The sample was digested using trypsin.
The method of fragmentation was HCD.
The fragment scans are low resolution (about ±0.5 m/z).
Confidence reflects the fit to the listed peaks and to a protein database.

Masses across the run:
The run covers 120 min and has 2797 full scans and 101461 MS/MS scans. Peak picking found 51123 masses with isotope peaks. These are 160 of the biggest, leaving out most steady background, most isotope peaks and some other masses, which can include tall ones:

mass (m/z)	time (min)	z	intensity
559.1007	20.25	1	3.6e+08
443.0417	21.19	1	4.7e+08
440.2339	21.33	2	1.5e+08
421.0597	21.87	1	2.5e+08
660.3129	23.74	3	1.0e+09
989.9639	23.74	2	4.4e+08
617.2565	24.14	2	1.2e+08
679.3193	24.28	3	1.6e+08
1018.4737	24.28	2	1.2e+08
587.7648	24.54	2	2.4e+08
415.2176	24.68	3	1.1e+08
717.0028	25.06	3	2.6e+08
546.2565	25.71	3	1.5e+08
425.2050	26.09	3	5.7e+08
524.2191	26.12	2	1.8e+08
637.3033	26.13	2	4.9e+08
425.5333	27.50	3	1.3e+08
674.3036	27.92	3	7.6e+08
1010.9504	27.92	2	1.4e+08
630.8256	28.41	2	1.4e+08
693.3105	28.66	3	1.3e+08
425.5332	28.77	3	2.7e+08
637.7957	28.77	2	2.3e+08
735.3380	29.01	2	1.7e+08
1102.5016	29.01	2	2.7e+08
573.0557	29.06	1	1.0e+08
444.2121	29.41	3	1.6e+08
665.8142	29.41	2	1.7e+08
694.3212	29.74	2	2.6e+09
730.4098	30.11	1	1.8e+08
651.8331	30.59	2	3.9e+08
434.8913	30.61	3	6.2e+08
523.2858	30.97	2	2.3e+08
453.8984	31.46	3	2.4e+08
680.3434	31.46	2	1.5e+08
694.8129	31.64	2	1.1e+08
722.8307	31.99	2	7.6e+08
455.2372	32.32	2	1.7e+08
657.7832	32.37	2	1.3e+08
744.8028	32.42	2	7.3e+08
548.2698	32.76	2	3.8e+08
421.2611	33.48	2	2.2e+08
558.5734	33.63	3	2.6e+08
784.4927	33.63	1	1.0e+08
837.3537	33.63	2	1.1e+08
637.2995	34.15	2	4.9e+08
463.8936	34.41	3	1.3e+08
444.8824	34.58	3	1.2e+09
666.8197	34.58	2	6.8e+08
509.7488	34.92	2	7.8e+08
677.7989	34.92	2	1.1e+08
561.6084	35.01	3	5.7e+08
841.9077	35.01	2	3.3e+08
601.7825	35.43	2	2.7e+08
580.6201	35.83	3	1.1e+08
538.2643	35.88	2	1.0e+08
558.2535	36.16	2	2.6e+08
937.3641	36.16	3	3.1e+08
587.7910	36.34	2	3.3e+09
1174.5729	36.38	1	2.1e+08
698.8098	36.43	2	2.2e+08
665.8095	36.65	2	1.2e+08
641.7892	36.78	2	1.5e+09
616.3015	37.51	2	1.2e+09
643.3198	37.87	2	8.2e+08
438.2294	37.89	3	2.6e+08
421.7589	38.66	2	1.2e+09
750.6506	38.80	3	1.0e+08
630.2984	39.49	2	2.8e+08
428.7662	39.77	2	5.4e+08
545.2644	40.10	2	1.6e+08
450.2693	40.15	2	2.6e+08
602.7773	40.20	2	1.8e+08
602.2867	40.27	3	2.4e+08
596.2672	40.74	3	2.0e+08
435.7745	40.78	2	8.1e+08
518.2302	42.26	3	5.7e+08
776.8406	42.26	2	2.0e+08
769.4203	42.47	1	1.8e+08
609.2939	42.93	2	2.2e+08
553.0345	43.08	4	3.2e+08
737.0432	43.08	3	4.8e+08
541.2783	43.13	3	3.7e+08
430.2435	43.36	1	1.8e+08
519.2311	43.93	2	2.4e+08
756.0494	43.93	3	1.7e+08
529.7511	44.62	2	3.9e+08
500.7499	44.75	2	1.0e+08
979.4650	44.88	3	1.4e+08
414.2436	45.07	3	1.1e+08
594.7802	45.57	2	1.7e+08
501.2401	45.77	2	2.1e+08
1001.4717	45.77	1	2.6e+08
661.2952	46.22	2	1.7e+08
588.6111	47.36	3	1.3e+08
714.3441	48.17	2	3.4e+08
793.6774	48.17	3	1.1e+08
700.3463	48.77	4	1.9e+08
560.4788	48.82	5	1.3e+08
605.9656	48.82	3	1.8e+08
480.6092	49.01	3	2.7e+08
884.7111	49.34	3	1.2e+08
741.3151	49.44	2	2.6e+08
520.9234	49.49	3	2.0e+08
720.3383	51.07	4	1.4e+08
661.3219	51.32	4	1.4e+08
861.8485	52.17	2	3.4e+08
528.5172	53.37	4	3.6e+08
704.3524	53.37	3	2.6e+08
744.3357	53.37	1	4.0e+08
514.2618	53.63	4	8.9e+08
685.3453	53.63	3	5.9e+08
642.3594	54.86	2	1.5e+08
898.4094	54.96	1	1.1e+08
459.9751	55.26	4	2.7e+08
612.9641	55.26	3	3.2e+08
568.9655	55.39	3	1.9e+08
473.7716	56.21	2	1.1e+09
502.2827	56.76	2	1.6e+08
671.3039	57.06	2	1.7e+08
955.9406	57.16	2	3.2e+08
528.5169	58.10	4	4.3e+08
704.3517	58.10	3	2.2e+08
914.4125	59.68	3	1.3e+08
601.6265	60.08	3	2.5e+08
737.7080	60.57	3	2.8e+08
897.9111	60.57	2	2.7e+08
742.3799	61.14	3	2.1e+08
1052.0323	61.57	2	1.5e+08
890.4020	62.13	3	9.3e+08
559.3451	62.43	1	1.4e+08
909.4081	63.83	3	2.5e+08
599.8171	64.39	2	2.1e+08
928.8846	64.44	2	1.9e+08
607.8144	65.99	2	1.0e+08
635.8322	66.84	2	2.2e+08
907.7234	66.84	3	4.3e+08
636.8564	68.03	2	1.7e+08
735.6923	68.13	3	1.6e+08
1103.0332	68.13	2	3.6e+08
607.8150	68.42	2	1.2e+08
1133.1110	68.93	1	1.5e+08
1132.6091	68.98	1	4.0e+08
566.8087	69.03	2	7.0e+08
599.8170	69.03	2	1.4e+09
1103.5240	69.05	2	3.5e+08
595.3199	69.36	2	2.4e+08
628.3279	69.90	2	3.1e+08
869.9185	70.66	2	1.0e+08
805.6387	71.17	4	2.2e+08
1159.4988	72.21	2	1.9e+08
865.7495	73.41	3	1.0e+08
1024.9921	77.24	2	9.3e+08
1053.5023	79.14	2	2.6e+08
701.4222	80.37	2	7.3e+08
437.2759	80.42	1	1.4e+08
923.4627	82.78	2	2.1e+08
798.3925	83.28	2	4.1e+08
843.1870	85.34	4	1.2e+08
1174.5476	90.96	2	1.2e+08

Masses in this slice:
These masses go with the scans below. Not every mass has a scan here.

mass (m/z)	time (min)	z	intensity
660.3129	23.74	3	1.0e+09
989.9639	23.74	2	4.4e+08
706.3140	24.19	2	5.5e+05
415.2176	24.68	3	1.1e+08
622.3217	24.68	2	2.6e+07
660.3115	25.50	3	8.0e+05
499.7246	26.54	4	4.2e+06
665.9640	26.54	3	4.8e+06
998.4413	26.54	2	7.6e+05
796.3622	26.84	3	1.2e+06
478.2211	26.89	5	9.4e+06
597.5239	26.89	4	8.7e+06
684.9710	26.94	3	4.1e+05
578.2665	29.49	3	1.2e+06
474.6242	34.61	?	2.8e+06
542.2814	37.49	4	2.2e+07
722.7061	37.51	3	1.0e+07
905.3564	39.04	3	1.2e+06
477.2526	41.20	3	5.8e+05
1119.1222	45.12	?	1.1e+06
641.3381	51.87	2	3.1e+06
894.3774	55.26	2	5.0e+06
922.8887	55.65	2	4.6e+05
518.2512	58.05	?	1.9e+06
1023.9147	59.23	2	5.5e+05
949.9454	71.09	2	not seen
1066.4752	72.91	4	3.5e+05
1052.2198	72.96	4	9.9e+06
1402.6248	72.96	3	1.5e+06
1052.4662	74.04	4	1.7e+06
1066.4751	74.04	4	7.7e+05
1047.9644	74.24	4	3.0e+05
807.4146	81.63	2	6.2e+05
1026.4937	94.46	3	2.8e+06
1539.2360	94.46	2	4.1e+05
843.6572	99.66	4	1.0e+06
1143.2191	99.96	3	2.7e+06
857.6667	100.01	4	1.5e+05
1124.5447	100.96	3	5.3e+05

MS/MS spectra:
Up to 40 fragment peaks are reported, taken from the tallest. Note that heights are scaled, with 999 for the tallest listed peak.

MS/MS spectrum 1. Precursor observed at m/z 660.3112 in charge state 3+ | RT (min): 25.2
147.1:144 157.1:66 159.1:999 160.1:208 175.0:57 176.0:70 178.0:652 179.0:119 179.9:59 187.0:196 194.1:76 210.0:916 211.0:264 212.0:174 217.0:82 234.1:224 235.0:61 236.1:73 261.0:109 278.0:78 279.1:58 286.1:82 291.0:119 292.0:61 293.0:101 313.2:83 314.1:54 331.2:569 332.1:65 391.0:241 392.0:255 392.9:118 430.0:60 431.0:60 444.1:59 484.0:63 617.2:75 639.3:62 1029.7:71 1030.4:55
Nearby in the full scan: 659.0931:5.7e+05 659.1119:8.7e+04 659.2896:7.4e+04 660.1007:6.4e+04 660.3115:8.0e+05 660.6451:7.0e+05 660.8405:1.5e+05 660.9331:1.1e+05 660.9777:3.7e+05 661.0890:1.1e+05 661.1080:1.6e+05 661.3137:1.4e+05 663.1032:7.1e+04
Fragment assignments:
y1	147.1
y2	234.1
y3	331.2
y4	444.1
y9	1029.7
b2	187.0
y3-H2O	313.2
a2	159.1
Sequences that fit:
  SVSSEETDDNKQNTLPSK (90%)

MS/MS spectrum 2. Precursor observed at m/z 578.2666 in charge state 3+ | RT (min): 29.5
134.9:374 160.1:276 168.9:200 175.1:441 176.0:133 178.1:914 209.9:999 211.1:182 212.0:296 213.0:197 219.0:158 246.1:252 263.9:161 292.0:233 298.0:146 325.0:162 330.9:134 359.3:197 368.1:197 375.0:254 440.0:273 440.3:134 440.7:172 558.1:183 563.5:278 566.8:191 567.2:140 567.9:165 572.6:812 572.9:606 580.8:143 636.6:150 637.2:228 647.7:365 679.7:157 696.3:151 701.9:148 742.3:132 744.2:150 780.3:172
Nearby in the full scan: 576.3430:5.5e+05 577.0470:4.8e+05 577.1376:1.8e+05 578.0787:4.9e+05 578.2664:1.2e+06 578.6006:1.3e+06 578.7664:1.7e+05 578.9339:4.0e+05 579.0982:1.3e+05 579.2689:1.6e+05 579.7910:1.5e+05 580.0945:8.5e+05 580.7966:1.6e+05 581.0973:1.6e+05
Fragment assignments: no ion series assigned
Sequences that fit: unassigned

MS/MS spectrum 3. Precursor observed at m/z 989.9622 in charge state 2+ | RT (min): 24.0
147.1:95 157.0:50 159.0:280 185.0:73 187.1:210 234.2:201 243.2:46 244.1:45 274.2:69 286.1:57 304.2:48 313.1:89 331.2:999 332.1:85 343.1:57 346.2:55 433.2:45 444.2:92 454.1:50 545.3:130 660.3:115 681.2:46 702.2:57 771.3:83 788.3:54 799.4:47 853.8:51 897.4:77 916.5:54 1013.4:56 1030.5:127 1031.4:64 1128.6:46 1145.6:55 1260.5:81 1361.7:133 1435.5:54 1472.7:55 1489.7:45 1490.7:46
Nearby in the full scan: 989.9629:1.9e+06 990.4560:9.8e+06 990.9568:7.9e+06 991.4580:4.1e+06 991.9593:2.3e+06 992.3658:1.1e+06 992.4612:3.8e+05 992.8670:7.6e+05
Same neutral mass as scan 1, at another charge. Recurring here: scan 1's b2, y1, y2, y3 and y4.
Fragment assignments:
y1	147.1
y2	234.2
y3	331.2
y4	444.2
y5	545.3
y13	1489.7
b2	187.1
b3	274.2
y3-H2O	313.1
y13-NH3	1472.7
b4-H2O	343.1
b7-H2O	702.2
a2	159.0
y13 isotope	1490.7
Sequences that fit:
  SVSSEETDDNKQNTLPSK (99%)

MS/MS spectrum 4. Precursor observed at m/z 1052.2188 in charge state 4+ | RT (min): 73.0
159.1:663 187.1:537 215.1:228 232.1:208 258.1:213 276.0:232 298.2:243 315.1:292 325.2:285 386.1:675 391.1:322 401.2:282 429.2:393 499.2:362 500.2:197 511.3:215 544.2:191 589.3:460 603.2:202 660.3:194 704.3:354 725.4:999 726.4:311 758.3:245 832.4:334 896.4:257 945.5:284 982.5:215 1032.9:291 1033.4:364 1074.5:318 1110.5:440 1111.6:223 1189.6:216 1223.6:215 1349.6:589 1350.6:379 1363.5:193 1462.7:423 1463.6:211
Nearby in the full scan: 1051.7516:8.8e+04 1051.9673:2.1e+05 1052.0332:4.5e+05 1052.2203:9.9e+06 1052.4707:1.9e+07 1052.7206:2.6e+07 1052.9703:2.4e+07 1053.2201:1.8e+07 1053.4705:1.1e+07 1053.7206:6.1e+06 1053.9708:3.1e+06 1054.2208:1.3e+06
Fragment assignments:
y4	429.2
y5	589.3
y6	704.3
y7	832.4
y8	945.5
y9	1074.5
y10	1189.6
y11	1349.6
y12	1462.7
y15++	896.4
y17++	1033.4
b2	215.1
b3	401.2
b6	725.4
b8	982.5
b9	1110.5
b10	1223.6
y3-NH3	315.1
b4-H2O	511.3
b23-H2O++	1363.5
a2	187.1
immonium W	159.1
b6 isotope	726.4
b9 isotope	1111.6
y11 isotope	1350.6
y12 isotope	1463.6
Sequences that fit:
  DVWKPVPC[Carbamidomethyl]QIC[Carbamidomethyl]VC[Carbamidomethyl]DNGNVLC[Carbamidomethyl]DDVIC[Carbamidomethyl]DELKDC[Carbamidomethyl]PNAK (99%)

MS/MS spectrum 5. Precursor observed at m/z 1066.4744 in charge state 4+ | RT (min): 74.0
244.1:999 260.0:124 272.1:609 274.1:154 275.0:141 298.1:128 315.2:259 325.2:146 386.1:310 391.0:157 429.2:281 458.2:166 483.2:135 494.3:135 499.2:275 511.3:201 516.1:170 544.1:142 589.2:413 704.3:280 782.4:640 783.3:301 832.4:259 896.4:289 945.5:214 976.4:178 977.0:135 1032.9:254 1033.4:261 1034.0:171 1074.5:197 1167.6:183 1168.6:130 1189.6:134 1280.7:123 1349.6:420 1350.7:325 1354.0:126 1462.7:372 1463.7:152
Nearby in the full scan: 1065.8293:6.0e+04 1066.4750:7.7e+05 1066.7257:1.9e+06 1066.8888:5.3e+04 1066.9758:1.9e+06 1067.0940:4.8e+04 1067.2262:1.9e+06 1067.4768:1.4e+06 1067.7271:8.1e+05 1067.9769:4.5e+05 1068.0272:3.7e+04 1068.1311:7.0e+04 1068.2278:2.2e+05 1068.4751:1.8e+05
Relative to scan 4, the neutral mass is about 57.02 Da heavier. Shared peaks include that scan's y6, y7, y8, y9, y10, y11, y12 and y15++. Shifted by that mass: that scan's b2 to 272.1, b3 to 458.2, b6 to 782.4, b9 to 1167.6, b10 to 1280.7.
Fragment assignments:
y4	429.2
y5	589.2
y6	704.3
y7	832.4
y8	945.5
y9	1074.5
y10	1189.6
y11	1349.6
y12	1462.7
y15++	896.4
y16++	976.4
b2	272.1
b3	458.2
b6	782.4
b9	1167.6
b10	1280.7
y3-NH3	315.2
a2	244.1
y17++ or y26+++	1032.9
b6 isotope	783.3
b9 isotope	1168.6
y11 isotope	1350.7
y12 isotope	1463.7
Sequences that fit:
  [Carbamidomethyl]-DVWKPVPC[Carbamidomethyl]QIC[Carbamidomethyl]VC[Carbamidomethyl]DNGNVLC[Carbamidomethyl]DDVIC[Carbamidomethyl]DELKDC[Carbamidomethyl]PNAK (55%)
  D[Carbamidomethyl]VWKPVPC[Carbamidomethyl]QIC[Carbamidomethyl]VC[Carbamidomethyl]DNGNVLC[Carbamidomethyl]DDVIC[Carbamidomethyl]DELKDC[Carbamidomethyl]PNAK (15%)
The site of the modification is ambiguous.

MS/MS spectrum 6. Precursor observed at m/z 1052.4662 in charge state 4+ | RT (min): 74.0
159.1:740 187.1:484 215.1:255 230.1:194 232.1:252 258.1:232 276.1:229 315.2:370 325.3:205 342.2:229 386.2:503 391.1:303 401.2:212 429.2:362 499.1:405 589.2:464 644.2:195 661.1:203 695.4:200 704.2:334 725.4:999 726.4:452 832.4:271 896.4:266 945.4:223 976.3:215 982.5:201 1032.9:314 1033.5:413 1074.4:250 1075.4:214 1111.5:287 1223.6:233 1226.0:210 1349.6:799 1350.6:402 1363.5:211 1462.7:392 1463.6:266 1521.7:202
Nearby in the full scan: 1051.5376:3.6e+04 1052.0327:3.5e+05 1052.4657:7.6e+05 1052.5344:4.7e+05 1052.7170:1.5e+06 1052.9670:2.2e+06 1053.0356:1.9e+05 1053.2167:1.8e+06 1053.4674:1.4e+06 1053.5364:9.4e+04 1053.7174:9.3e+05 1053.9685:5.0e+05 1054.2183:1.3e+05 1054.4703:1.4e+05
Relative to scan 4, the neutral mass is about 0.99 Da heavier. Shared peaks include scan 4's y5, y6, y7, y8, y9, y11, y12 and y15++.
Fragment assignments:
y4	429.2
y5	589.2
y6	704.2
y7	832.4
y8	945.4
y9	1074.4
y11	1349.6
y12	1462.7
y15++	896.4
y16++	976.3
y17++	1032.9
y21++	1226.0
y23++	1363.5
b2	215.1
b3	401.2
b6	725.4
b8	982.5
b10	1223.6
y3-NH3	315.2
a2	187.1
immonium W	159.1
b6 isotope	726.4
y9 isotope	1075.4
y11 isotope	1350.6
y12 isotope	1463.6
Sequences that fit:
  DVWKPVPC[Carbamidomethyl]QIC[Carbamidomethyl]VC[Carbamidomethyl]DN[Deamidated]GNVLC[Carbamidomethyl]DDVIC[Carbamidomethyl]DELKDC[Carbamidomethyl]PNAK (70%)
  DVWKPVPC[Carbamidomethyl]QIC[Carbamidomethyl]VC[Carbamidomethyl]DNGN[Deamidated]VLC[Carbamidomethyl]DDVIC[Carbamidomethyl]DELKDC[Carbamidomethyl]PNAK (15%)
The site of the modification is ambiguous.

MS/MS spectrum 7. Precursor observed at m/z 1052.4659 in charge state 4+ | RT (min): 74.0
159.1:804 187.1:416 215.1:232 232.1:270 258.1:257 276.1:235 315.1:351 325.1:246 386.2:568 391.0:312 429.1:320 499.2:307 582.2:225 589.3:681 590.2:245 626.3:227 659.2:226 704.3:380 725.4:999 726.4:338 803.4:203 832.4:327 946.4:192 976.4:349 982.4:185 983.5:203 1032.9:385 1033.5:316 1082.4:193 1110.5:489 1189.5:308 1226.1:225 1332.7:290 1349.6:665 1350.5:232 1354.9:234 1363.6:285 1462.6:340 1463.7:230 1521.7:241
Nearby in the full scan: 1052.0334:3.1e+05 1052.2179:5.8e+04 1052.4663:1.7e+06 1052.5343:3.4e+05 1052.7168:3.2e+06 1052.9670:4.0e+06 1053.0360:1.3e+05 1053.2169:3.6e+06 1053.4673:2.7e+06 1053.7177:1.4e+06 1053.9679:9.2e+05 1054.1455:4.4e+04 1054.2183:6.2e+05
Compared with scan 4, this peptide measures about 0.99 Da heavier. The peaks in common include that scan's b9, y4, y5, y6, y7, y10, y11 and y12.
Fragment assignments:
y4	429.1
y5	589.3
y6	704.3
y7	832.4
y10	1189.5
y11	1349.6
y12	1462.6
y16++	976.4
y17++	1032.9
y18++	1082.4
b5	626.3
b6	725.4
b8	982.4
b9	1110.5
y3-NH3	315.1
a2	187.1
b2 or y4++	215.1
immonium W	159.1
y5 isotope	590.2
b6 isotope	726.4
y11 isotope	1350.5
y12 isotope	1463.7
Sequences that fit:
  DVWKPVPC[Carbamidomethyl]QIC[Carbamidomethyl]VC[Carbamidomethyl]DN[Deamidated]GNVLC[Carbamidomethyl]DDVIC[Carbamidomethyl]DELKDC[Carbamidomethyl]PNAK (75%)
  DVWKPVPC[Carbamidomethyl]QIC[Carbamidomethyl]VC[Carbamidomethyl]DNGN[Deamidated]VLC[Carbamidomethyl]DDVIC[Carbamidomethyl]DELKDC[Carbamidomethyl]PNAK (10%)
The site of the modification is ambiguous.

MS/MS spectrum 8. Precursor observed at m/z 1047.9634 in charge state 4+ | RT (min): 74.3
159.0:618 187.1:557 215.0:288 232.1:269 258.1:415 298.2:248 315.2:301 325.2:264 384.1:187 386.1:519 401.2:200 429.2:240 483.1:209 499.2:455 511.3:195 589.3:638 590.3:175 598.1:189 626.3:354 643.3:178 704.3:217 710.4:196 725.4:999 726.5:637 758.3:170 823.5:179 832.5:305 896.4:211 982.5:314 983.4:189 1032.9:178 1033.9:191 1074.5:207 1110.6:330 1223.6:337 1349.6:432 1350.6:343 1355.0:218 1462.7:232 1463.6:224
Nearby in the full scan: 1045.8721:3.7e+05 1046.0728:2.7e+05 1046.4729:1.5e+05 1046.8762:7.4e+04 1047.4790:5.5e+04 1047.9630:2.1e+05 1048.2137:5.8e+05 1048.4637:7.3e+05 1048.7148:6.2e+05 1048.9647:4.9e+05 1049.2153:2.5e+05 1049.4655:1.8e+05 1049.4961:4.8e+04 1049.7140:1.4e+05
Fragment assignments:
y4	429.2
y5	589.3
y6	704.3
y7	832.5
y9	1074.5
y11	1349.6
y12	1462.7
y15++	896.4
y17++	1032.9
b2	215.0
b3	401.2
b5	626.3
b6	725.4
b8	982.5
b9	1110.6
b10	1223.6
y3-NH3	315.2
b4-H2O	511.3
b23-H2O++	1355.0
a2	187.1
immonium W	159.0
y5 isotope	590.3
b8 isotope	983.4
y11 isotope	1350.6
y12 isotope	1463.6
Sequences that fit:
  DVWKPVPC[Carbamidomethyl]QIC[Carbamidomethyl]VC[Carbamidomethyl]DN[Ammonia-loss]GNVLC[Carbamidomethyl]DDVIC[Carbamidomethyl]DELKDC[Carbamidomethyl]PNAK (20%)
  DVWKPVPC[Carbamidomethyl]QIC[Carbamidomethyl]VC[Carbamidomethyl]DNGN[Ammonia-loss]VLC[Carbamidomethyl]DDVIC[Carbamidomethyl]DELKDC[Carbamidomethyl]PNAK (20%)
The site of the modification is ambiguous.

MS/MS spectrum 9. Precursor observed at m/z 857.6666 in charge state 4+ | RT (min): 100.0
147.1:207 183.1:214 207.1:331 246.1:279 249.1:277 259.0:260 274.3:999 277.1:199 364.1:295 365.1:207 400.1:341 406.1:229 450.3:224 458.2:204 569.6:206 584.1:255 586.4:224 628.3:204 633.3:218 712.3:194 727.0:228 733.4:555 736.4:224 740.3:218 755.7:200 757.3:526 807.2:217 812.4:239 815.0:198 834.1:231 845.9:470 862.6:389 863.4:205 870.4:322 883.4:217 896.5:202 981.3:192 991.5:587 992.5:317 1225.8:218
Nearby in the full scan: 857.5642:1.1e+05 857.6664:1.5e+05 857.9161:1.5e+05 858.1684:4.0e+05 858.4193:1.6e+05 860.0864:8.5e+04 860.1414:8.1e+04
Fragment assignments:
y1	147.1
y2	246.1
y4	458.2
y5	586.4
y6	733.4
y7	862.6
y8	991.5
b4	400.1
b6	628.3
b7	757.3
b8	870.4
b7-NH3	740.3
y7 isotope	863.4
y8 isotope	992.5
Sequences that fit:
  [Carbamidomethyl]-GPSTLDELFEELDKNGDGEVSFEEFQVLVK (65%)

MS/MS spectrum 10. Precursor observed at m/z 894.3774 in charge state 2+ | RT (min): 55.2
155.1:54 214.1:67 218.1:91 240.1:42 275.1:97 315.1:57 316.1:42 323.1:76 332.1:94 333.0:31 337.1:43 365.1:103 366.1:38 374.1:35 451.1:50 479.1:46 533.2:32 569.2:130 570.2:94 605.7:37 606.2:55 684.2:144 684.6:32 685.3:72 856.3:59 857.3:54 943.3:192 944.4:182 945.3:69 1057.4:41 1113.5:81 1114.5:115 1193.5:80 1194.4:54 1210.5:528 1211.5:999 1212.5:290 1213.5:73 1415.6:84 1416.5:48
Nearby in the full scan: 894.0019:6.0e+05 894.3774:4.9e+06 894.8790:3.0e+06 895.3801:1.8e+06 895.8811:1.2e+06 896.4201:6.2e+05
Fragment assignments:
y4	569.2
y5	684.2
y7	856.3
y8	943.3
y10	1113.5
y11	1210.5
y11++	605.7
b2	214.1
b3	374.1
y11-NH3	1193.5
y11-NH3 isotope	1194.4
Sequences that fit:
  VNC[Carbamidomethyl]GFPGISGDDC[Carbamidomethyl]FSR (99%)

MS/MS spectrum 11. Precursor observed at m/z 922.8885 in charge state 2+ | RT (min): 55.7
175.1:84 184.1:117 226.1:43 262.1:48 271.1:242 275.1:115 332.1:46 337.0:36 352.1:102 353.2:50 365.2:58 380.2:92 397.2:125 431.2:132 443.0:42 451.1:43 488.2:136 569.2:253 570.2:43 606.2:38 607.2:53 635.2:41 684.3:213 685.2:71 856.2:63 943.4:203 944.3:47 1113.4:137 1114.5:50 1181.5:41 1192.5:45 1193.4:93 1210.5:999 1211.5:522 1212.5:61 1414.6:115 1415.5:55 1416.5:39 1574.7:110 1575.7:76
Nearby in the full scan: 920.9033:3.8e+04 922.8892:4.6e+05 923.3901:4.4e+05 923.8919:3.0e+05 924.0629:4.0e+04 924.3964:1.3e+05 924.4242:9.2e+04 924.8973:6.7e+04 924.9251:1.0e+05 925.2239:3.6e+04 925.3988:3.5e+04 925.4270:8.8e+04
Relative to scan 10, the neutral mass is about 57.02 Da heavier. The peaks in common include that scan's y4, y5, y7, y8, y10 and y11. Moved by the same mass: that scan's b2 to 271.1, b3 to 431.2.
Fragment assignments:
y1	175.1
y2	262.1
y4	569.2
y5	684.3
y7	856.2
y8	943.4
y10	1113.4
y11	1210.5
y11++	606.2
y13	1414.6
y14	1574.7
b2	271.1
b3	431.2
b4	488.2
b5	635.2
y11-H2O	1192.5
y11-NH3	1193.4
a5	607.2
y4 isotope	570.2
y5 isotope	685.2
y8 isotope	944.3
y10 isotope	1114.5
y11 isotope	1211.5
y13 isotope	1415.5
y14 isotope	1575.7
Sequences that fit:
  [Carbamidomethyl]-VNC[Carbamidomethyl]GFPGISGDDC[Carbamidomethyl]FSR (75%)

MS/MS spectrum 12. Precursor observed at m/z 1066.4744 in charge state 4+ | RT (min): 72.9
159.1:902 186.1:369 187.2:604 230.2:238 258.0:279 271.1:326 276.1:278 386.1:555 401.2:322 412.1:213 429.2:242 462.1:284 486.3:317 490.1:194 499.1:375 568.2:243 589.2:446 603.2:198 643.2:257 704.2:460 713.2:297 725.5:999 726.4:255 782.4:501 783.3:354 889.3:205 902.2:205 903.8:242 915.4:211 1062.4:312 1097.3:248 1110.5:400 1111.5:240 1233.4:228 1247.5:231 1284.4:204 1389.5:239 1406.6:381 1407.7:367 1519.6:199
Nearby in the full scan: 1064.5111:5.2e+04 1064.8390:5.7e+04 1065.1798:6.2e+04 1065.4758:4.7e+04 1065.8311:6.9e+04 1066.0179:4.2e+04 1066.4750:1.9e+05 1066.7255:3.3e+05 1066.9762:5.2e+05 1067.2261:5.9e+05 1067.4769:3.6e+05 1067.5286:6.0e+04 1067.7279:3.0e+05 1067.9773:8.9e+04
Fragment assignments:
y4	429.2
y5	589.2
y6	704.2
y7	889.3
y11	1406.6
y12	1519.6
b3	401.2
b6	725.5
b9	1110.5
y11-NH3	1389.5
a2	187.2
y4-NH3 or b7++	412.1
immonium W	159.1
b6 isotope	726.4
b9 isotope	1111.5
y11 isotope	1407.7
Sequences that fit:
  DVWKPVPC[Carbamidomethyl]QIC[Carbamidomethyl]VC[Carbamidomethyl]DNGNVLC[Carbamidomethyl]DDVIC[Carbamidomethyl]DELK[Carbamidomethyl]DC[Carbamidomethyl]PNAK (20%)
  DVWKPVPC[Carbamidomethyl]QIC[Carbamidomethyl]VC[Carbamidomethyl]DNGNVLC[Carbamidomethyl]DDVIC[Carbamidomethyl]DELKD[Carbamidomethyl]C[Carbamidomethyl]PNAK (10%)
The site of the modification is ambiguous.

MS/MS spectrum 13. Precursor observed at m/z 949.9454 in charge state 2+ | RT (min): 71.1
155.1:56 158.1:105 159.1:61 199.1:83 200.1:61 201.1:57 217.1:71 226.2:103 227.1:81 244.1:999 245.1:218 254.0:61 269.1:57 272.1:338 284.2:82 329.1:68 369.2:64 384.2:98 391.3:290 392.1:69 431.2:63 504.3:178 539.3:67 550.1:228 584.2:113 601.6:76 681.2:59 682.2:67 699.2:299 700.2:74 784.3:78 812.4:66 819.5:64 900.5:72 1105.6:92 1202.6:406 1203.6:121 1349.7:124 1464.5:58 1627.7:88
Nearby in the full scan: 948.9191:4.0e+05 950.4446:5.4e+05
Fragment assignments:
y3	391.3
y4	504.3
y7	819.5
y10	1105.6
y11	1202.6
y11++	601.6
y12	1349.7
y13	1464.5
y14	1627.7
b1	159.1
b2	272.1
b4	550.1
b2-H2O	254.0
a2	244.1
y3 isotope	392.1
y11 isotope	1203.6
Sequences that fit:
  [Carbamidomethyl]-TLYDFPGNDAEDLPFK (70%)
  [Carbamidomethyl]-TLYDFPGNDAEDLFPK (15%)
These differ by one swap of neighbours.

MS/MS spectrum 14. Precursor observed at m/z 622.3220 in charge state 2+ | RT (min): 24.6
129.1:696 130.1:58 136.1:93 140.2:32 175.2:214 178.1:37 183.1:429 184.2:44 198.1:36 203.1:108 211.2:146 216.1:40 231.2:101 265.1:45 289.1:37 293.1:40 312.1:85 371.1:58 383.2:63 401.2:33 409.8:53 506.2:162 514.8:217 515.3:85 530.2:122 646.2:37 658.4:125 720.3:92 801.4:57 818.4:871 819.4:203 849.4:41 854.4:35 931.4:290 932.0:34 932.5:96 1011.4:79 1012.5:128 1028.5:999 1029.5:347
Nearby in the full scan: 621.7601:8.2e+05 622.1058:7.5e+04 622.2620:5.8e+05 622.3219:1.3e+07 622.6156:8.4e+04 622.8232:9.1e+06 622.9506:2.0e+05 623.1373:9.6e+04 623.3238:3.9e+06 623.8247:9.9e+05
Fragment assignments:
y1	175.2
y2	312.1
y3	383.2
y4	530.2
y5	658.4
y6	818.4
y6++	409.8
y7	931.4
y8	1028.5
y8++	514.8
b2	216.1
b8	932.5
y6-NH3	801.4
y8-NH3	1011.4
b2-H2O	198.1
y6 isotope	819.4
y8 isotope	1029.5
Sequences that fit:
  SKPIC[Carbamidomethyl]QFAHR (99%)

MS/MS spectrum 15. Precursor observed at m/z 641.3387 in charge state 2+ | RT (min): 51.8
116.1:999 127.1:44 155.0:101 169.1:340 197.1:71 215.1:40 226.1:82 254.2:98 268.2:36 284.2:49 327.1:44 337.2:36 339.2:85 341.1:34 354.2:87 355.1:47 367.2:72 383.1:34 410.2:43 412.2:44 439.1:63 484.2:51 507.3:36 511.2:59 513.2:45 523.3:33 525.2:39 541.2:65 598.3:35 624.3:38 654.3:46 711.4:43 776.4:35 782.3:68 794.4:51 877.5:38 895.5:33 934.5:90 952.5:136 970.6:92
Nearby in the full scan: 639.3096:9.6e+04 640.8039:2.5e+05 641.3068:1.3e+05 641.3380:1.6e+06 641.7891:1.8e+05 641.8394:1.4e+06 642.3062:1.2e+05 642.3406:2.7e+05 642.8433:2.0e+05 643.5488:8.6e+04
Fragment assignments:
y1	116.1
y2	215.1
b3	268.2
b4	367.2
b6	525.2
b7	654.3
b8	711.4
b11	970.6
y2-H2O	197.1
b6-H2O	507.3
b9-H2O	794.4
b10-H2O	895.5
b11-H2O	952.5
a4	339.2
Sequences that fit:
  LGPVSAEGTTGPVP (99%)

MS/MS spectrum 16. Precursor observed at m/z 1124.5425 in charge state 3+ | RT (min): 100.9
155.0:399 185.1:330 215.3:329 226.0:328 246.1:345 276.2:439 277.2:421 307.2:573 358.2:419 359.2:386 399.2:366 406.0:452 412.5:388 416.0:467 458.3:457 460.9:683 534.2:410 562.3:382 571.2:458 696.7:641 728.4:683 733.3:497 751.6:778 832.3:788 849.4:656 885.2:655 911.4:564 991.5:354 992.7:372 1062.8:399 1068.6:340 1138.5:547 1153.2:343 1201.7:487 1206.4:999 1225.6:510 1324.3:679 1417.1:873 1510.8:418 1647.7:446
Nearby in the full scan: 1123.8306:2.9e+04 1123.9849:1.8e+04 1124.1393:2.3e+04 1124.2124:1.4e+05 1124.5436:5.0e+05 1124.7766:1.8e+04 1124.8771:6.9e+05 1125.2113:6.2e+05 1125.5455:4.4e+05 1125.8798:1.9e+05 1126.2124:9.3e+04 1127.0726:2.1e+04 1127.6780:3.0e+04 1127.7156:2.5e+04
Fragment assignments:
y2	246.1
y3	359.2
y4	458.3
y6	733.3
y8	991.5
y9	1138.5
y10	1225.6
y13	1510.8
y21++	1206.4
b2	155.0
b6	571.2
Sequences that fit:
  GPSTLDELFEELDKN[Deamidated]GDGEVSFEEFQVLVK (80%)
  GPSTLDELFEELDKNGDGEVSFEEFQVLVK via the M+1 peak (5%)

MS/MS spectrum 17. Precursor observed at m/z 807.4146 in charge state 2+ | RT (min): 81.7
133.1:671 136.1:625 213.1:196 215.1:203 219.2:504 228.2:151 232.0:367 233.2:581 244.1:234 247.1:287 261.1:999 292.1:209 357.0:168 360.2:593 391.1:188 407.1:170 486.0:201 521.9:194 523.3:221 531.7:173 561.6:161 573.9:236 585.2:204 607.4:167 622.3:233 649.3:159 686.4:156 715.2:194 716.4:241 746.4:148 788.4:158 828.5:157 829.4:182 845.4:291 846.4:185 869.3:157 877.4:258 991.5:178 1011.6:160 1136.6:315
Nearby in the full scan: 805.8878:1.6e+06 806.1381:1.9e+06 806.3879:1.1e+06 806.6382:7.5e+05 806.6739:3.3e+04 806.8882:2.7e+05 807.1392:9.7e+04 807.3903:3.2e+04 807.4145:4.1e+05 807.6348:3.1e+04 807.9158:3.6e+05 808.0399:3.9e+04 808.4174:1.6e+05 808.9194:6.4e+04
Fragment assignments:
y1	133.1
y2	232.0
b2	261.1
b3	360.2
b6	716.4
b7	845.4
b9	1136.6
y2-NH3	215.1
b2-NH3	244.1
b7-NH3	828.5
b8-NH3	991.5
a2	233.2
immonium Y	136.1
b7 isotope	846.4
Sequences that fit:
  FLVLENEYQVFVN (99%)

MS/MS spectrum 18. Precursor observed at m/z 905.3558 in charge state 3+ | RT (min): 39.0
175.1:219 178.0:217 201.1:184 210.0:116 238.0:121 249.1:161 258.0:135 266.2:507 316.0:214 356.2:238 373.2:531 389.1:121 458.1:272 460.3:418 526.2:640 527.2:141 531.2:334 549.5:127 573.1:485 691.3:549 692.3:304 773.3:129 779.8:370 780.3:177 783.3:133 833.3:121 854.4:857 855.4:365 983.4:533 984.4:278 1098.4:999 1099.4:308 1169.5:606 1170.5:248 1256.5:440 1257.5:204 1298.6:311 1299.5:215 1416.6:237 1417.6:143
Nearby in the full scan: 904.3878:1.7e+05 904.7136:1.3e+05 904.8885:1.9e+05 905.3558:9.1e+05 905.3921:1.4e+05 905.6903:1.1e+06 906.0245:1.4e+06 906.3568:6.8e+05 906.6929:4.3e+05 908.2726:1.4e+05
Fragment assignments:
y1	175.1
y3	373.2
y4	460.3
y5	531.2
y6	691.3
y11	1256.5
y12	1416.6
b2	266.2
b4	526.2
b6	783.3
b11	1298.6
y3-NH3	356.2
b2-NH3	249.1
y13++ or b13++	773.3
y7 or b7	854.4
y8 or b8	983.4
y9 or b9	1098.4
y10 or b10	1169.5
b4 isotope	527.2
y6 isotope	692.3
y11 isotope	1257.5
b11 isotope	1299.5
y12 isotope	1417.6
Sequences that fit:
  HQPYPC[Carbamidomethyl]AEDAEC[Carbamidomethyl]SADEYC[Carbamidomethyl]ASPTR (99%)

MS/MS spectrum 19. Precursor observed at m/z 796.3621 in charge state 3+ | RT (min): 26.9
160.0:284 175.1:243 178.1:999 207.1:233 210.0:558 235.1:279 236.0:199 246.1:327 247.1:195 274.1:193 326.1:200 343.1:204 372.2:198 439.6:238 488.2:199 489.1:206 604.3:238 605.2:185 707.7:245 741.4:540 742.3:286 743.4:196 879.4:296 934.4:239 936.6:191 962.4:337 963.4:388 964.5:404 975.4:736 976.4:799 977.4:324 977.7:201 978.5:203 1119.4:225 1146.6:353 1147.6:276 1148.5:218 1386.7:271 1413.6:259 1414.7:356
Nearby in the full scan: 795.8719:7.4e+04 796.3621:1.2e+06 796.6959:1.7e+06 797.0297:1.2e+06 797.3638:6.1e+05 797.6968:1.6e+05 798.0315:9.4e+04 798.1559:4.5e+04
Fragment assignments:
y1	175.1
y2	246.1
y3	343.1
y5	604.3
y6	741.4
y7++	439.6
y8	975.4
y8++	488.2
y17++	977.7
b2	274.1
b8	962.4
b10	1146.6
y3-NH3	326.1
b16-H2O++	963.4
a8	934.4
y6 isotope	742.3
b10 isotope	1147.6
Sequences that fit:
  C[Carbamidomethyl]IC[Carbamidomethyl]RPGFAPSHEPHHC[Carbamidomethyl]TPAR (99%)

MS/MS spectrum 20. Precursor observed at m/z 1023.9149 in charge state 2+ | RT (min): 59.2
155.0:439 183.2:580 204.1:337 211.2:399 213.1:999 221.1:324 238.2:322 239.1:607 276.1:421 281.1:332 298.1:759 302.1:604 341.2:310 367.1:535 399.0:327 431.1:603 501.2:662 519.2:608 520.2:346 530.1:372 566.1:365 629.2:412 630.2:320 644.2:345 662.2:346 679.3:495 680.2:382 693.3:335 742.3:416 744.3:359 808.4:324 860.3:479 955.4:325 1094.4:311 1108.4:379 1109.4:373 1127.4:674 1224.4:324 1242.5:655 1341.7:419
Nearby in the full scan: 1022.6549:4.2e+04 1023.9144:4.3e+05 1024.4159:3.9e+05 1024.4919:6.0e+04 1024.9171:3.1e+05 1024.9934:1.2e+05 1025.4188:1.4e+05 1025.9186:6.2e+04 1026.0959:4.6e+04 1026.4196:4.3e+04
Fragment assignments:
y2	281.1
y4	519.2
y5	679.3
b2	211.2
a2	183.2
Sequences that fit:
  LPGM[Oxidation]EYVDGDFQC[Carbamidomethyl]HTFD (90%)

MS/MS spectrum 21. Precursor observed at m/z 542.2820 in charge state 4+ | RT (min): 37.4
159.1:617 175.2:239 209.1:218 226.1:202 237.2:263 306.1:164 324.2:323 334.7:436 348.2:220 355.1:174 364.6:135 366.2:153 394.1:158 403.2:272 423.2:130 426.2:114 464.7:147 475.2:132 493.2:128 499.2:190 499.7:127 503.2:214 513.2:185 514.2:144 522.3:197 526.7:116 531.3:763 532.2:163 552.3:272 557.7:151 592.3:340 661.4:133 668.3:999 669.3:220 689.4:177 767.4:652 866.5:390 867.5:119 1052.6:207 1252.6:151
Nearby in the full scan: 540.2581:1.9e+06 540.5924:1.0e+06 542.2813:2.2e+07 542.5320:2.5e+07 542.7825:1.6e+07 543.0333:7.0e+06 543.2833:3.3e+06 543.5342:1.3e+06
Fragment assignments:
y1	175.2
y3	403.2
y4	531.3
y5	668.3
y5++	334.7
y6	767.4
y7	866.5
y9	1052.6
y9++	526.7
y11	1252.6
y13+++	493.2
b3	324.2
b4	423.2
b5	552.3
b6	689.4
b9++	522.3
b10++	557.7
b3-H2O	306.1
b11-H2O++	592.3
a2	159.1
a6	661.4
y4-H2O or b9-H2O++	513.2
y4 isotope	532.2
y5 isotope	669.3
y7 isotope	867.5
Sequences that fit:
  SVHVEHPQEASVVVHQVER (99%)

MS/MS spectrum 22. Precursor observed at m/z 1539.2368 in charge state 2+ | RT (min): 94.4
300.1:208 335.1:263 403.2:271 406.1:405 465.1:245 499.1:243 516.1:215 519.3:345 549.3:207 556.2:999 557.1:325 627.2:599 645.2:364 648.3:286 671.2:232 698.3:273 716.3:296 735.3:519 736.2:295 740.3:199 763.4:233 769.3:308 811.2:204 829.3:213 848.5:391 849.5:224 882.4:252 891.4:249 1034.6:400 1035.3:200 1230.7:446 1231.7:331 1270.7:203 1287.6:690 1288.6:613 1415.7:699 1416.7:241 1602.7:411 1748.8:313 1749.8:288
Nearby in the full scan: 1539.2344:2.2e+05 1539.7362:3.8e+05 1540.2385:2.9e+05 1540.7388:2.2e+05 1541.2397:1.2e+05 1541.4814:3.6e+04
Fragment assignments:
y2	335.1
y3	406.1
y4	519.3
y5	648.3
y6	735.3
y7	848.5
y8	1034.6
y10	1230.7
y11	1287.6
y13	1415.7
y16	1748.8
b3	300.1
b7	645.2
b9	829.3
y11-NH3	1270.7
b5-H2O	499.1
b6-H2O	556.2
b7-H2O	627.2
b8-H2O	740.3
b9-H2O	811.2
b10-H2O	882.4
b6-H2O isotope	557.1
y6 isotope	736.2
y7 isotope	849.5
y10 isotope	1231.7
y11 isotope	1288.6
y13 isotope	1416.7
y16 isotope	1749.8
Sequences that fit:
  ELGC[Carbamidomethyl]GGALAAPGGAFFGEGAGPVWLSELAC[Carbamidomethyl]R (90%)

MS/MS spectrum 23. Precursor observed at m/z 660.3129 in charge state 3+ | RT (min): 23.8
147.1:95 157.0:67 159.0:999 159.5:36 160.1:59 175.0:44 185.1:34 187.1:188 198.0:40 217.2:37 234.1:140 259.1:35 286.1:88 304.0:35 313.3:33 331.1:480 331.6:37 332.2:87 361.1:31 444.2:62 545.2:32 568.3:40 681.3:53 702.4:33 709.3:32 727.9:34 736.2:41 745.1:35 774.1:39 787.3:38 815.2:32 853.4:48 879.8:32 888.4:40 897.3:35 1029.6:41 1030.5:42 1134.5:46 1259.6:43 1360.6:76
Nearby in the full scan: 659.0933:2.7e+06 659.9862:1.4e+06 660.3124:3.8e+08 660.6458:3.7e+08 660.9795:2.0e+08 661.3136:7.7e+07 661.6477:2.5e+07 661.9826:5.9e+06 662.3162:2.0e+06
The same precursor as scan 1. Recurring here: that scan's b2, y1, y2, y3, y4 and y9.
Fragment assignments:
y1	147.1
y2	234.1
y3	331.1
y4	444.2
y5	545.2
y7	787.3
y9	1029.6
y11	1259.6
y12	1360.6
y12++	681.3
y15++	853.4
b2	187.1
b4	361.1
y2-NH3	217.2
b7-H2O	702.4
a2	159.0
Sequences that fit:
  SVSSEETDDNKQNTLPSK (99%)

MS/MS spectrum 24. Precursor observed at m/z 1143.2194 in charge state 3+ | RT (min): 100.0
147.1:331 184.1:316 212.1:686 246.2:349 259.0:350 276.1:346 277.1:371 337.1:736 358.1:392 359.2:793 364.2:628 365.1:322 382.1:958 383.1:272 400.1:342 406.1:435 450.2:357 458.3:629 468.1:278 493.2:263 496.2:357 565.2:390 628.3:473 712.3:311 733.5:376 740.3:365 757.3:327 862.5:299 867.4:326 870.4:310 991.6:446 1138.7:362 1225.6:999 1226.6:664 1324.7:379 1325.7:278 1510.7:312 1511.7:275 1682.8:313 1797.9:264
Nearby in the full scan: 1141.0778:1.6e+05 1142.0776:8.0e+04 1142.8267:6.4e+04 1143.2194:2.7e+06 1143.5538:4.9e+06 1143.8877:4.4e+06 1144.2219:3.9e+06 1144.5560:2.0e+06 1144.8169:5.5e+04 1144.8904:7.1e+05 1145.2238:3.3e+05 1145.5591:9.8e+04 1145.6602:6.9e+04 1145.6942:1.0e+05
Fragment assignments:
y1	147.1
y2	246.2
y3	359.2
y4	458.3
y6	733.5
y7	862.5
y8	991.6
y8++	496.2
y9	1138.7
y10	1225.6
y11	1324.7
y13	1510.7
y15	1682.8
b2	212.1
b4	400.1
b6	628.3
b7	757.3
b8	870.4
b4-H2O	382.1
a2	184.1
b4-H2O isotope	383.1
y10 isotope	1226.6
y11 isotope	1325.7
y13 isotope	1511.7
Sequences that fit:
  [Carbamidomethyl]-GPSTLDELFEELDKNGDGEVSFEEFQVLVK (35%)

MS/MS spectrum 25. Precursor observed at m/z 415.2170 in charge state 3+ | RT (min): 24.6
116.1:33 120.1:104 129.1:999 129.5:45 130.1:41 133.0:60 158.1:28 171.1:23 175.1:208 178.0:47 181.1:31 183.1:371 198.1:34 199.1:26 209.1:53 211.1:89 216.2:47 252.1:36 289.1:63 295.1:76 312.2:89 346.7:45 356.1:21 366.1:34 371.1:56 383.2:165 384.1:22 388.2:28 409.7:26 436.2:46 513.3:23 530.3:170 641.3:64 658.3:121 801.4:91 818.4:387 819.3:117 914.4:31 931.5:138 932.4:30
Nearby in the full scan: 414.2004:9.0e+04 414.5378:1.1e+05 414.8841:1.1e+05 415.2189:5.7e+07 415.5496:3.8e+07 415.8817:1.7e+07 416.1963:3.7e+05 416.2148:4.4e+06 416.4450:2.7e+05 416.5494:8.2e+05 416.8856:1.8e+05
Same neutral mass as scan 14, at another charge and at about the same time. Shared peaks include scan 14's y1, y2, y3, y4, y5, y6, y6++ and y7.
Fragment assignments:
y1	175.1
y2	312.2
y3	383.2
y4	530.3
y5	658.3
y6	818.4
y6++	409.7
y7	931.5
b2	216.2
y1-NH3	158.1
y4-NH3	513.3
y5-NH3	641.3
y6-NH3	801.4
b2-H2O	198.1
immonium F	120.1
y3 isotope	384.1
y6 isotope	819.3
Sequences that fit:
  SKPIC[Carbamidomethyl]QFAHR (99%)

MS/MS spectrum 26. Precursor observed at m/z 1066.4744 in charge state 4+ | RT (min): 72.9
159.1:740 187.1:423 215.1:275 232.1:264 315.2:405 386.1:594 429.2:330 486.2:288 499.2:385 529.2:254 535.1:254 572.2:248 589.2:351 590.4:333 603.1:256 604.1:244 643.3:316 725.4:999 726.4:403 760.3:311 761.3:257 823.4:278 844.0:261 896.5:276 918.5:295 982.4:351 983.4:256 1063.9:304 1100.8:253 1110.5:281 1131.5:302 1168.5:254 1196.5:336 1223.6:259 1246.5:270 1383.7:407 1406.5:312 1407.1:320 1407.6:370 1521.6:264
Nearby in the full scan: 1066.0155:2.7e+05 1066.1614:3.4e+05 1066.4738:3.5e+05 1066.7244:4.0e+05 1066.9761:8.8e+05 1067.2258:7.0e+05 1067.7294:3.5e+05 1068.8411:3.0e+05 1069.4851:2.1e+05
Fragment assignments:
y4	429.2
y5	589.2
y6	761.3
y9	1131.5
y10	1246.5
y11	1406.5
y12++	760.3
y20++	1196.5
b2	215.1
b4	529.2
b6	725.4
b8	982.4
b9	1110.5
b10	1223.6
b11	1383.7
y5-NH3	572.2
a2	187.1
y19++ or b29+++	1168.5
immonium W	159.1
b6 isotope	726.4
b8 isotope	983.4
Sequences that fit:
  DVWKPVPC[Carbamidomethyl]QIC[Carbamidomethyl]VC[Carbamidomethyl]DNGNVLC[Carbamidomethyl]DDVIC[Carbamidomethyl]DELKD[Carbamidomethyl]C[Carbamidomethyl]PNAK (30%)

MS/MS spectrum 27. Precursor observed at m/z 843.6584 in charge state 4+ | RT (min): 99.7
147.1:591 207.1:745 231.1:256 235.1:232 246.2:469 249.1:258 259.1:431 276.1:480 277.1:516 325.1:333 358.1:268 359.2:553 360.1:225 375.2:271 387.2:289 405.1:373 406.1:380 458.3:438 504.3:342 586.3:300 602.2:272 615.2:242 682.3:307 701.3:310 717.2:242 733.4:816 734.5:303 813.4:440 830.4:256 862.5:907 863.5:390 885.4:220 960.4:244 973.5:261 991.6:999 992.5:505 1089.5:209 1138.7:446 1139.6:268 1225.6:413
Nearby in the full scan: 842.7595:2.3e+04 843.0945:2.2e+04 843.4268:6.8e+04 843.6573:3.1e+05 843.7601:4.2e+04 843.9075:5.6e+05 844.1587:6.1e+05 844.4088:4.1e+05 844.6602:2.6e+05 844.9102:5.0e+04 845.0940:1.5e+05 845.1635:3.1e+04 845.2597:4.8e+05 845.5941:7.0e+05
Fragment assignments:
y1	147.1
y2	246.2
y3	359.2
y4	458.3
y5	586.3
y6	733.4
y7	862.5
y8	991.6
y9	1138.7
y10	1225.6
b8	813.4
b9	960.4
b10	1089.5
y8-H2O	973.5
b4-H2O	325.1
b7-H2O	682.3
y6 isotope	734.5
y7 isotope	863.5
y8 isotope	992.5
y9 isotope	1139.6
Sequences that fit:
  GPSTLDELFEELDKN[Deamidated]GDGEVSFEEFQVLVK (65%)

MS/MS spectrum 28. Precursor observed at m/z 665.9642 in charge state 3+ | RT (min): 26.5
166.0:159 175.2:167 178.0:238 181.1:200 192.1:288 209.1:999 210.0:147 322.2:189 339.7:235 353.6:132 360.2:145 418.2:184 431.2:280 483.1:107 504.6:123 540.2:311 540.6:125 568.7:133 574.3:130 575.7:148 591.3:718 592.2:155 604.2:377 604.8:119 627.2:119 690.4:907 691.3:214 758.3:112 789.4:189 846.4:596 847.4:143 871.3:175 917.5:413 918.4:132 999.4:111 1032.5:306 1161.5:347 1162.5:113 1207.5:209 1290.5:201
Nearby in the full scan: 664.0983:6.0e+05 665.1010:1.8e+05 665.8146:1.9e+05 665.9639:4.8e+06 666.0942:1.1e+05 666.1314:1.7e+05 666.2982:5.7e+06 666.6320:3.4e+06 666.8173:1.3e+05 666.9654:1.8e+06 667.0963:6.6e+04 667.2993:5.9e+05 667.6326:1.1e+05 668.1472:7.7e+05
Fragment assignments:
y1	175.2
y3	360.2
y4	431.2
y5	591.3
y6	690.4
y7	789.4
y8	846.4
y9	917.5
y10	1032.5
y11	1161.5
y12	1290.5
y14++	758.3
b2	209.1
b3	322.2
b6++	353.6
b7++	418.2
b9++	540.2
b10++	575.7
b11	1207.5
b11++	604.2
y5-NH3	574.3
a2	181.1
y5 isotope	592.2
y6 isotope	691.3
y9 isotope	918.4
y11 isotope	1162.5
Sequences that fit:
  AHIC[Carbamidomethyl]SHEEDAGVVC[Carbamidomethyl]AGQR (99%)

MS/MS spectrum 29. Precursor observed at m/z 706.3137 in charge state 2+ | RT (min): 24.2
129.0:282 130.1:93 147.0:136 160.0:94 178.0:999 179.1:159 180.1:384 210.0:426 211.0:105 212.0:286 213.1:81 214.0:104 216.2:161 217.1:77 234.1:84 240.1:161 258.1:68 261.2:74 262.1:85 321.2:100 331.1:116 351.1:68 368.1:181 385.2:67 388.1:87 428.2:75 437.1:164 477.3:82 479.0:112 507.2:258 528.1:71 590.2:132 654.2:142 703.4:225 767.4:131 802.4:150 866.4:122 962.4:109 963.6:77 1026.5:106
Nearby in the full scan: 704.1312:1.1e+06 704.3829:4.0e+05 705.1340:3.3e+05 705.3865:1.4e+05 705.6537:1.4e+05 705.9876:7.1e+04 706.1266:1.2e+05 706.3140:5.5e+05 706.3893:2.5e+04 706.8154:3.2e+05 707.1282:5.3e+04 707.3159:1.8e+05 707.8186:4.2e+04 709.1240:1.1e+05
Fragment assignments:
y1	147.0
y2	234.1
y3	321.2
y5	507.2
y6	654.2
y7	767.4
y8	866.4
y9	1026.5
b2	258.1
b8	962.4
y1-H2O	129.0
y2-H2O	216.2
b2-H2O	240.1
b3-H2O	368.1
b4-H2O	528.1
b8 isotope	963.6
Sequences that fit:
  EQQC[Carbamidomethyl]VIM[Oxidation]GESSK (99%)

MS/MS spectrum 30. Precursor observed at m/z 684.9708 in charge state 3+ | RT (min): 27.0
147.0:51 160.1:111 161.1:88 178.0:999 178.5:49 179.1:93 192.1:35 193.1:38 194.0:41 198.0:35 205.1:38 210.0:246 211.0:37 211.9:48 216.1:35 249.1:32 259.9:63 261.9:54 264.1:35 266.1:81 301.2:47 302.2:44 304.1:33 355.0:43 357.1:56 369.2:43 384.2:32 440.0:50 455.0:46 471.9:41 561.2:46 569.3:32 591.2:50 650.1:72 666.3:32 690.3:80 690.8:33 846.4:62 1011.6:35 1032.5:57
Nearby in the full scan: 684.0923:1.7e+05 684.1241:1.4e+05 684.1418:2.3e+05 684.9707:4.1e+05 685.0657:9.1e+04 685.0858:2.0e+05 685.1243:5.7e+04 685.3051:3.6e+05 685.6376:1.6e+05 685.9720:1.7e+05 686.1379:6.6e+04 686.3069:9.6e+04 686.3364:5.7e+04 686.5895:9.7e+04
Fragment assignments:
y4++	216.1
y5	591.2
y6	690.3
y8	846.4
y10	1032.5
b2	266.1
Sequences that fit:
  [Carbamidomethyl]-AHIC[Carbamidomethyl]SHEEDAGVVC[Carbamidomethyl]AGQR (20%)
  AH[Carbamidomethyl]IC[Carbamidomethyl]SHEEDAGVVC[Carbamidomethyl]AGQR (10%)
  AHIC[Carbamidomethyl]SH[Carbamidomethyl]EEDAGVVC[Carbamidomethyl]AGQR (5%)
The site of the modification is ambiguous.

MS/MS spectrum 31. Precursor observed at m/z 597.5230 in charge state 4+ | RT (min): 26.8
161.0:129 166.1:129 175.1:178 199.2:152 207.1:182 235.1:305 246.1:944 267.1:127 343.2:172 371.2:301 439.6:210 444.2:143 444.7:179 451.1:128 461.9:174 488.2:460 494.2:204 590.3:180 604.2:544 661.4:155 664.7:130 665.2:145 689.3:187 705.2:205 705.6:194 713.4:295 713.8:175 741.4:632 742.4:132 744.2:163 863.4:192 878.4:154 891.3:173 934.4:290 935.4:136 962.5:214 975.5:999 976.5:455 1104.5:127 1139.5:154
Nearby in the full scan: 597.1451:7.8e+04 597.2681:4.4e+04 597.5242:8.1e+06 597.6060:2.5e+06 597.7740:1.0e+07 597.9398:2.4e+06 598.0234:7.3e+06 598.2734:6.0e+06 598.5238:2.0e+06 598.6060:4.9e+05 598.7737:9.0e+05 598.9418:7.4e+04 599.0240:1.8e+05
Same neutral mass as scan 19, at another charge and at about the same time. Recurring here: that scan's b8, y1, y3, y5, y6, y7++, y8 and y8++.
Fragment assignments:
y1	175.1
y3	343.2
y4	444.2
y5	604.2
y6	741.4
y6++	371.2
y7	878.4
y7++	439.6
y8	975.5
y8++	488.2
y9	1104.5
y11++	665.2
y12++	713.4
y18+++	705.6
b4	590.3
b6	744.2
b7	891.3
b8	962.5
a7	863.4
a8	934.4
y2 or a2	246.1
y6 isotope	742.4
y8 isotope	976.5
Sequences that fit:
  C[Carbamidomethyl]IC[Carbamidomethyl]RPGFAPSHEPHHC[Carbamidomethyl]TPAR (99%)

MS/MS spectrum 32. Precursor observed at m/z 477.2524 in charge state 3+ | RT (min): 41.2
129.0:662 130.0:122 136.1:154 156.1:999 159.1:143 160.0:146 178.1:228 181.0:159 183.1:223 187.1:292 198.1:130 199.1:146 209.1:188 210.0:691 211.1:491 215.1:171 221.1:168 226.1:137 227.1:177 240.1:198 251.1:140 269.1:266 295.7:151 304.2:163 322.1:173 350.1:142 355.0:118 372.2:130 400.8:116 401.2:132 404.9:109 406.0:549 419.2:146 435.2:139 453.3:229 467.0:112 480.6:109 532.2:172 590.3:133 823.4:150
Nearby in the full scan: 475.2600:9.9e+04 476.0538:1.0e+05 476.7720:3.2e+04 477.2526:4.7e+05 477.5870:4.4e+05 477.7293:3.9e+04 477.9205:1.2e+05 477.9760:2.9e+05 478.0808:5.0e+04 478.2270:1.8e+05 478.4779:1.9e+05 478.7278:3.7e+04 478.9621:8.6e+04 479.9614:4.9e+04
Fragment assignments:
y1	156.1
y2	269.1
y4	453.3
y5	590.3
y5++	295.7
y7++	401.2
y2-H2O	251.1
b2-H2O	226.1
b2-NH3 or y4++	227.1
Sequences that fit:
  QDEEKPLHALLH (90%)

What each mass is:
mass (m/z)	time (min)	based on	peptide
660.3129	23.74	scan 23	SVSSEETDDNKQNTLPSK
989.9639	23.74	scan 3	SVSSEETDDNKQNTLPSK
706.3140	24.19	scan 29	EQQC[Carbamidomethyl]VIM[Oxidation]GESSK
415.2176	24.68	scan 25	SKPIC[Carbamidomethyl]QFAHR
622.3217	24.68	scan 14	SKPIC[Carbamidomethyl]QFAHR
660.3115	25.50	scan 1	SVSSEETDDNKQNTLPSK
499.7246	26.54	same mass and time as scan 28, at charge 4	AHIC[Carbamidomethyl]SHEEDAGVVC[Carbamidomethyl]AGQR
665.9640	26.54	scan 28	AHIC[Carbamidomethyl]SHEEDAGVVC[Carbamidomethyl]AGQR
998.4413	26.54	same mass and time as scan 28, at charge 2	AHIC[Carbamidomethyl]SHEEDAGVVC[Carbamidomethyl]AGQR
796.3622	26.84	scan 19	C[Carbamidomethyl]IC[Carbamidomethyl]RPGFAPSHEPHHC[Carbamidomethyl]TPAR
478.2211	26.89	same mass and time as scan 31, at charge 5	C[Carbamidomethyl]IC[Carbamidomethyl]RPGFAPSHEPHHC[Carbamidomethyl]TPAR
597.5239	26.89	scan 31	C[Carbamidomethyl]IC[Carbamidomethyl]RPGFAPSHEPHHC[Carbamidomethyl]TPAR
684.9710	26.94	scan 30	[Carbamidomethyl]-AHIC[Carbamidomethyl]SHEEDAGVVC[Carbamidomethyl]AGQR (only a guess)
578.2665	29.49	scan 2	not assigned
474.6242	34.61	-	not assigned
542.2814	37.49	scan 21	SVHVEHPQEASVVVHQVER
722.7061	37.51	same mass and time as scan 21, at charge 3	SVHVEHPQEASVVVHQVER
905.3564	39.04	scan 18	HQPYPC[Carbamidomethyl]AEDAEC[Carbamidomethyl]SADEYC[Carbamidomethyl]ASPTR
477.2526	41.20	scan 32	QDEEKPLHALLH
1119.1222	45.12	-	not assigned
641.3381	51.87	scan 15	LGPVSAEGTTGPVP
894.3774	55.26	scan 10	VNC[Carbamidomethyl]GFPGISGDDC[Carbamidomethyl]FSR
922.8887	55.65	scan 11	[Carbamidomethyl]-VNC[Carbamidomethyl]GFPGISGDDC[Carbamidomethyl]FSR (uncertain)
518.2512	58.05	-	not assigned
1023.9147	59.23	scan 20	LPGM[Oxidation]EYVDGDFQC[Carbamidomethyl]HTFD
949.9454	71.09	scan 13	[Carbamidomethyl]-TLYDFPGNDAEDLPFK (uncertain)
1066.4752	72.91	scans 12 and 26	DVWKPVPC[Carbamidomethyl]QIC[Carbamidomethyl]VC[Carbamidomethyl]DNGNVLC[Carbamidomethyl]DDVIC[Carbamidomethyl]DELKD[Carbamidomethyl]C[Carbamidomethyl]PNAK (only a guess)
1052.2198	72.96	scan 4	DVWKPVPC[Carbamidomethyl]QIC[Carbamidomethyl]VC[Carbamidomethyl]DNGNVLC[Carbamidomethyl]DDVIC[Carbamidomethyl]DELKDC[Carbamidomethyl]PNAK
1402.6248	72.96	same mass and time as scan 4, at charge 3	DVWKPVPC[Carbamidomethyl]QIC[Carbamidomethyl]VC[Carbamidomethyl]DNGNVLC[Carbamidomethyl]DDVIC[Carbamidomethyl]DELKDC[Carbamidomethyl]PNAK
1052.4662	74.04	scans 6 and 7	DVWKPVPC[Carbamidomethyl]QIC[Carbamidomethyl]VC[Carbamidomethyl]DN[Deamidated]GNVLC[Carbamidomethyl]DDVIC[Carbamidomethyl]DELKDC[Carbamidomethyl]PNAK (site uncertain)
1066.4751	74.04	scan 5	[Carbamidomethyl]-DVWKPVPC[Carbamidomethyl]QIC[Carbamidomethyl]VC[Carbamidomethyl]DNGNVLC[Carbamidomethyl]DDVIC[Carbamidomethyl]DELKDC[Carbamidomethyl]PNAK (uncertain)
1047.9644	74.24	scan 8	DVWKPVPC[Carbamidomethyl]QIC[Carbamidomethyl]VC[Carbamidomethyl]DN[Ammonia-loss]GNVLC[Carbamidomethyl]DDVIC[Carbamidomethyl]DELKDC[Carbamidomethyl]PNAK (only a guess)
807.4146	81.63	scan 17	FLVLENEYQVFVN
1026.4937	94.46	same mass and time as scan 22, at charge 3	ELGC[Carbamidomethyl]GGALAAPGGAFFGEGAGPVWLSELAC[Carbamidomethyl]R
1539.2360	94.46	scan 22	ELGC[Carbamidomethyl]GGALAAPGGAFFGEGAGPVWLSELAC[Carbamidomethyl]R
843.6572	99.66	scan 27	GPSTLDELFEELDKN[Deamidated]GDGEVSFEEFQVLVK (uncertain)
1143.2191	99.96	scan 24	[Carbamidomethyl]-GPSTLDELFEELDKNGDGEVSFEEFQVLVK (only a guess)
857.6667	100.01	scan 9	[Carbamidomethyl]-GPSTLDELFEELDKNGDGEVSFEEFQVLVK (uncertain)
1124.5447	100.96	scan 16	GPSTLDELFEELDKN[Deamidated]GDGEVSFEEFQVLVK (modification uncertain)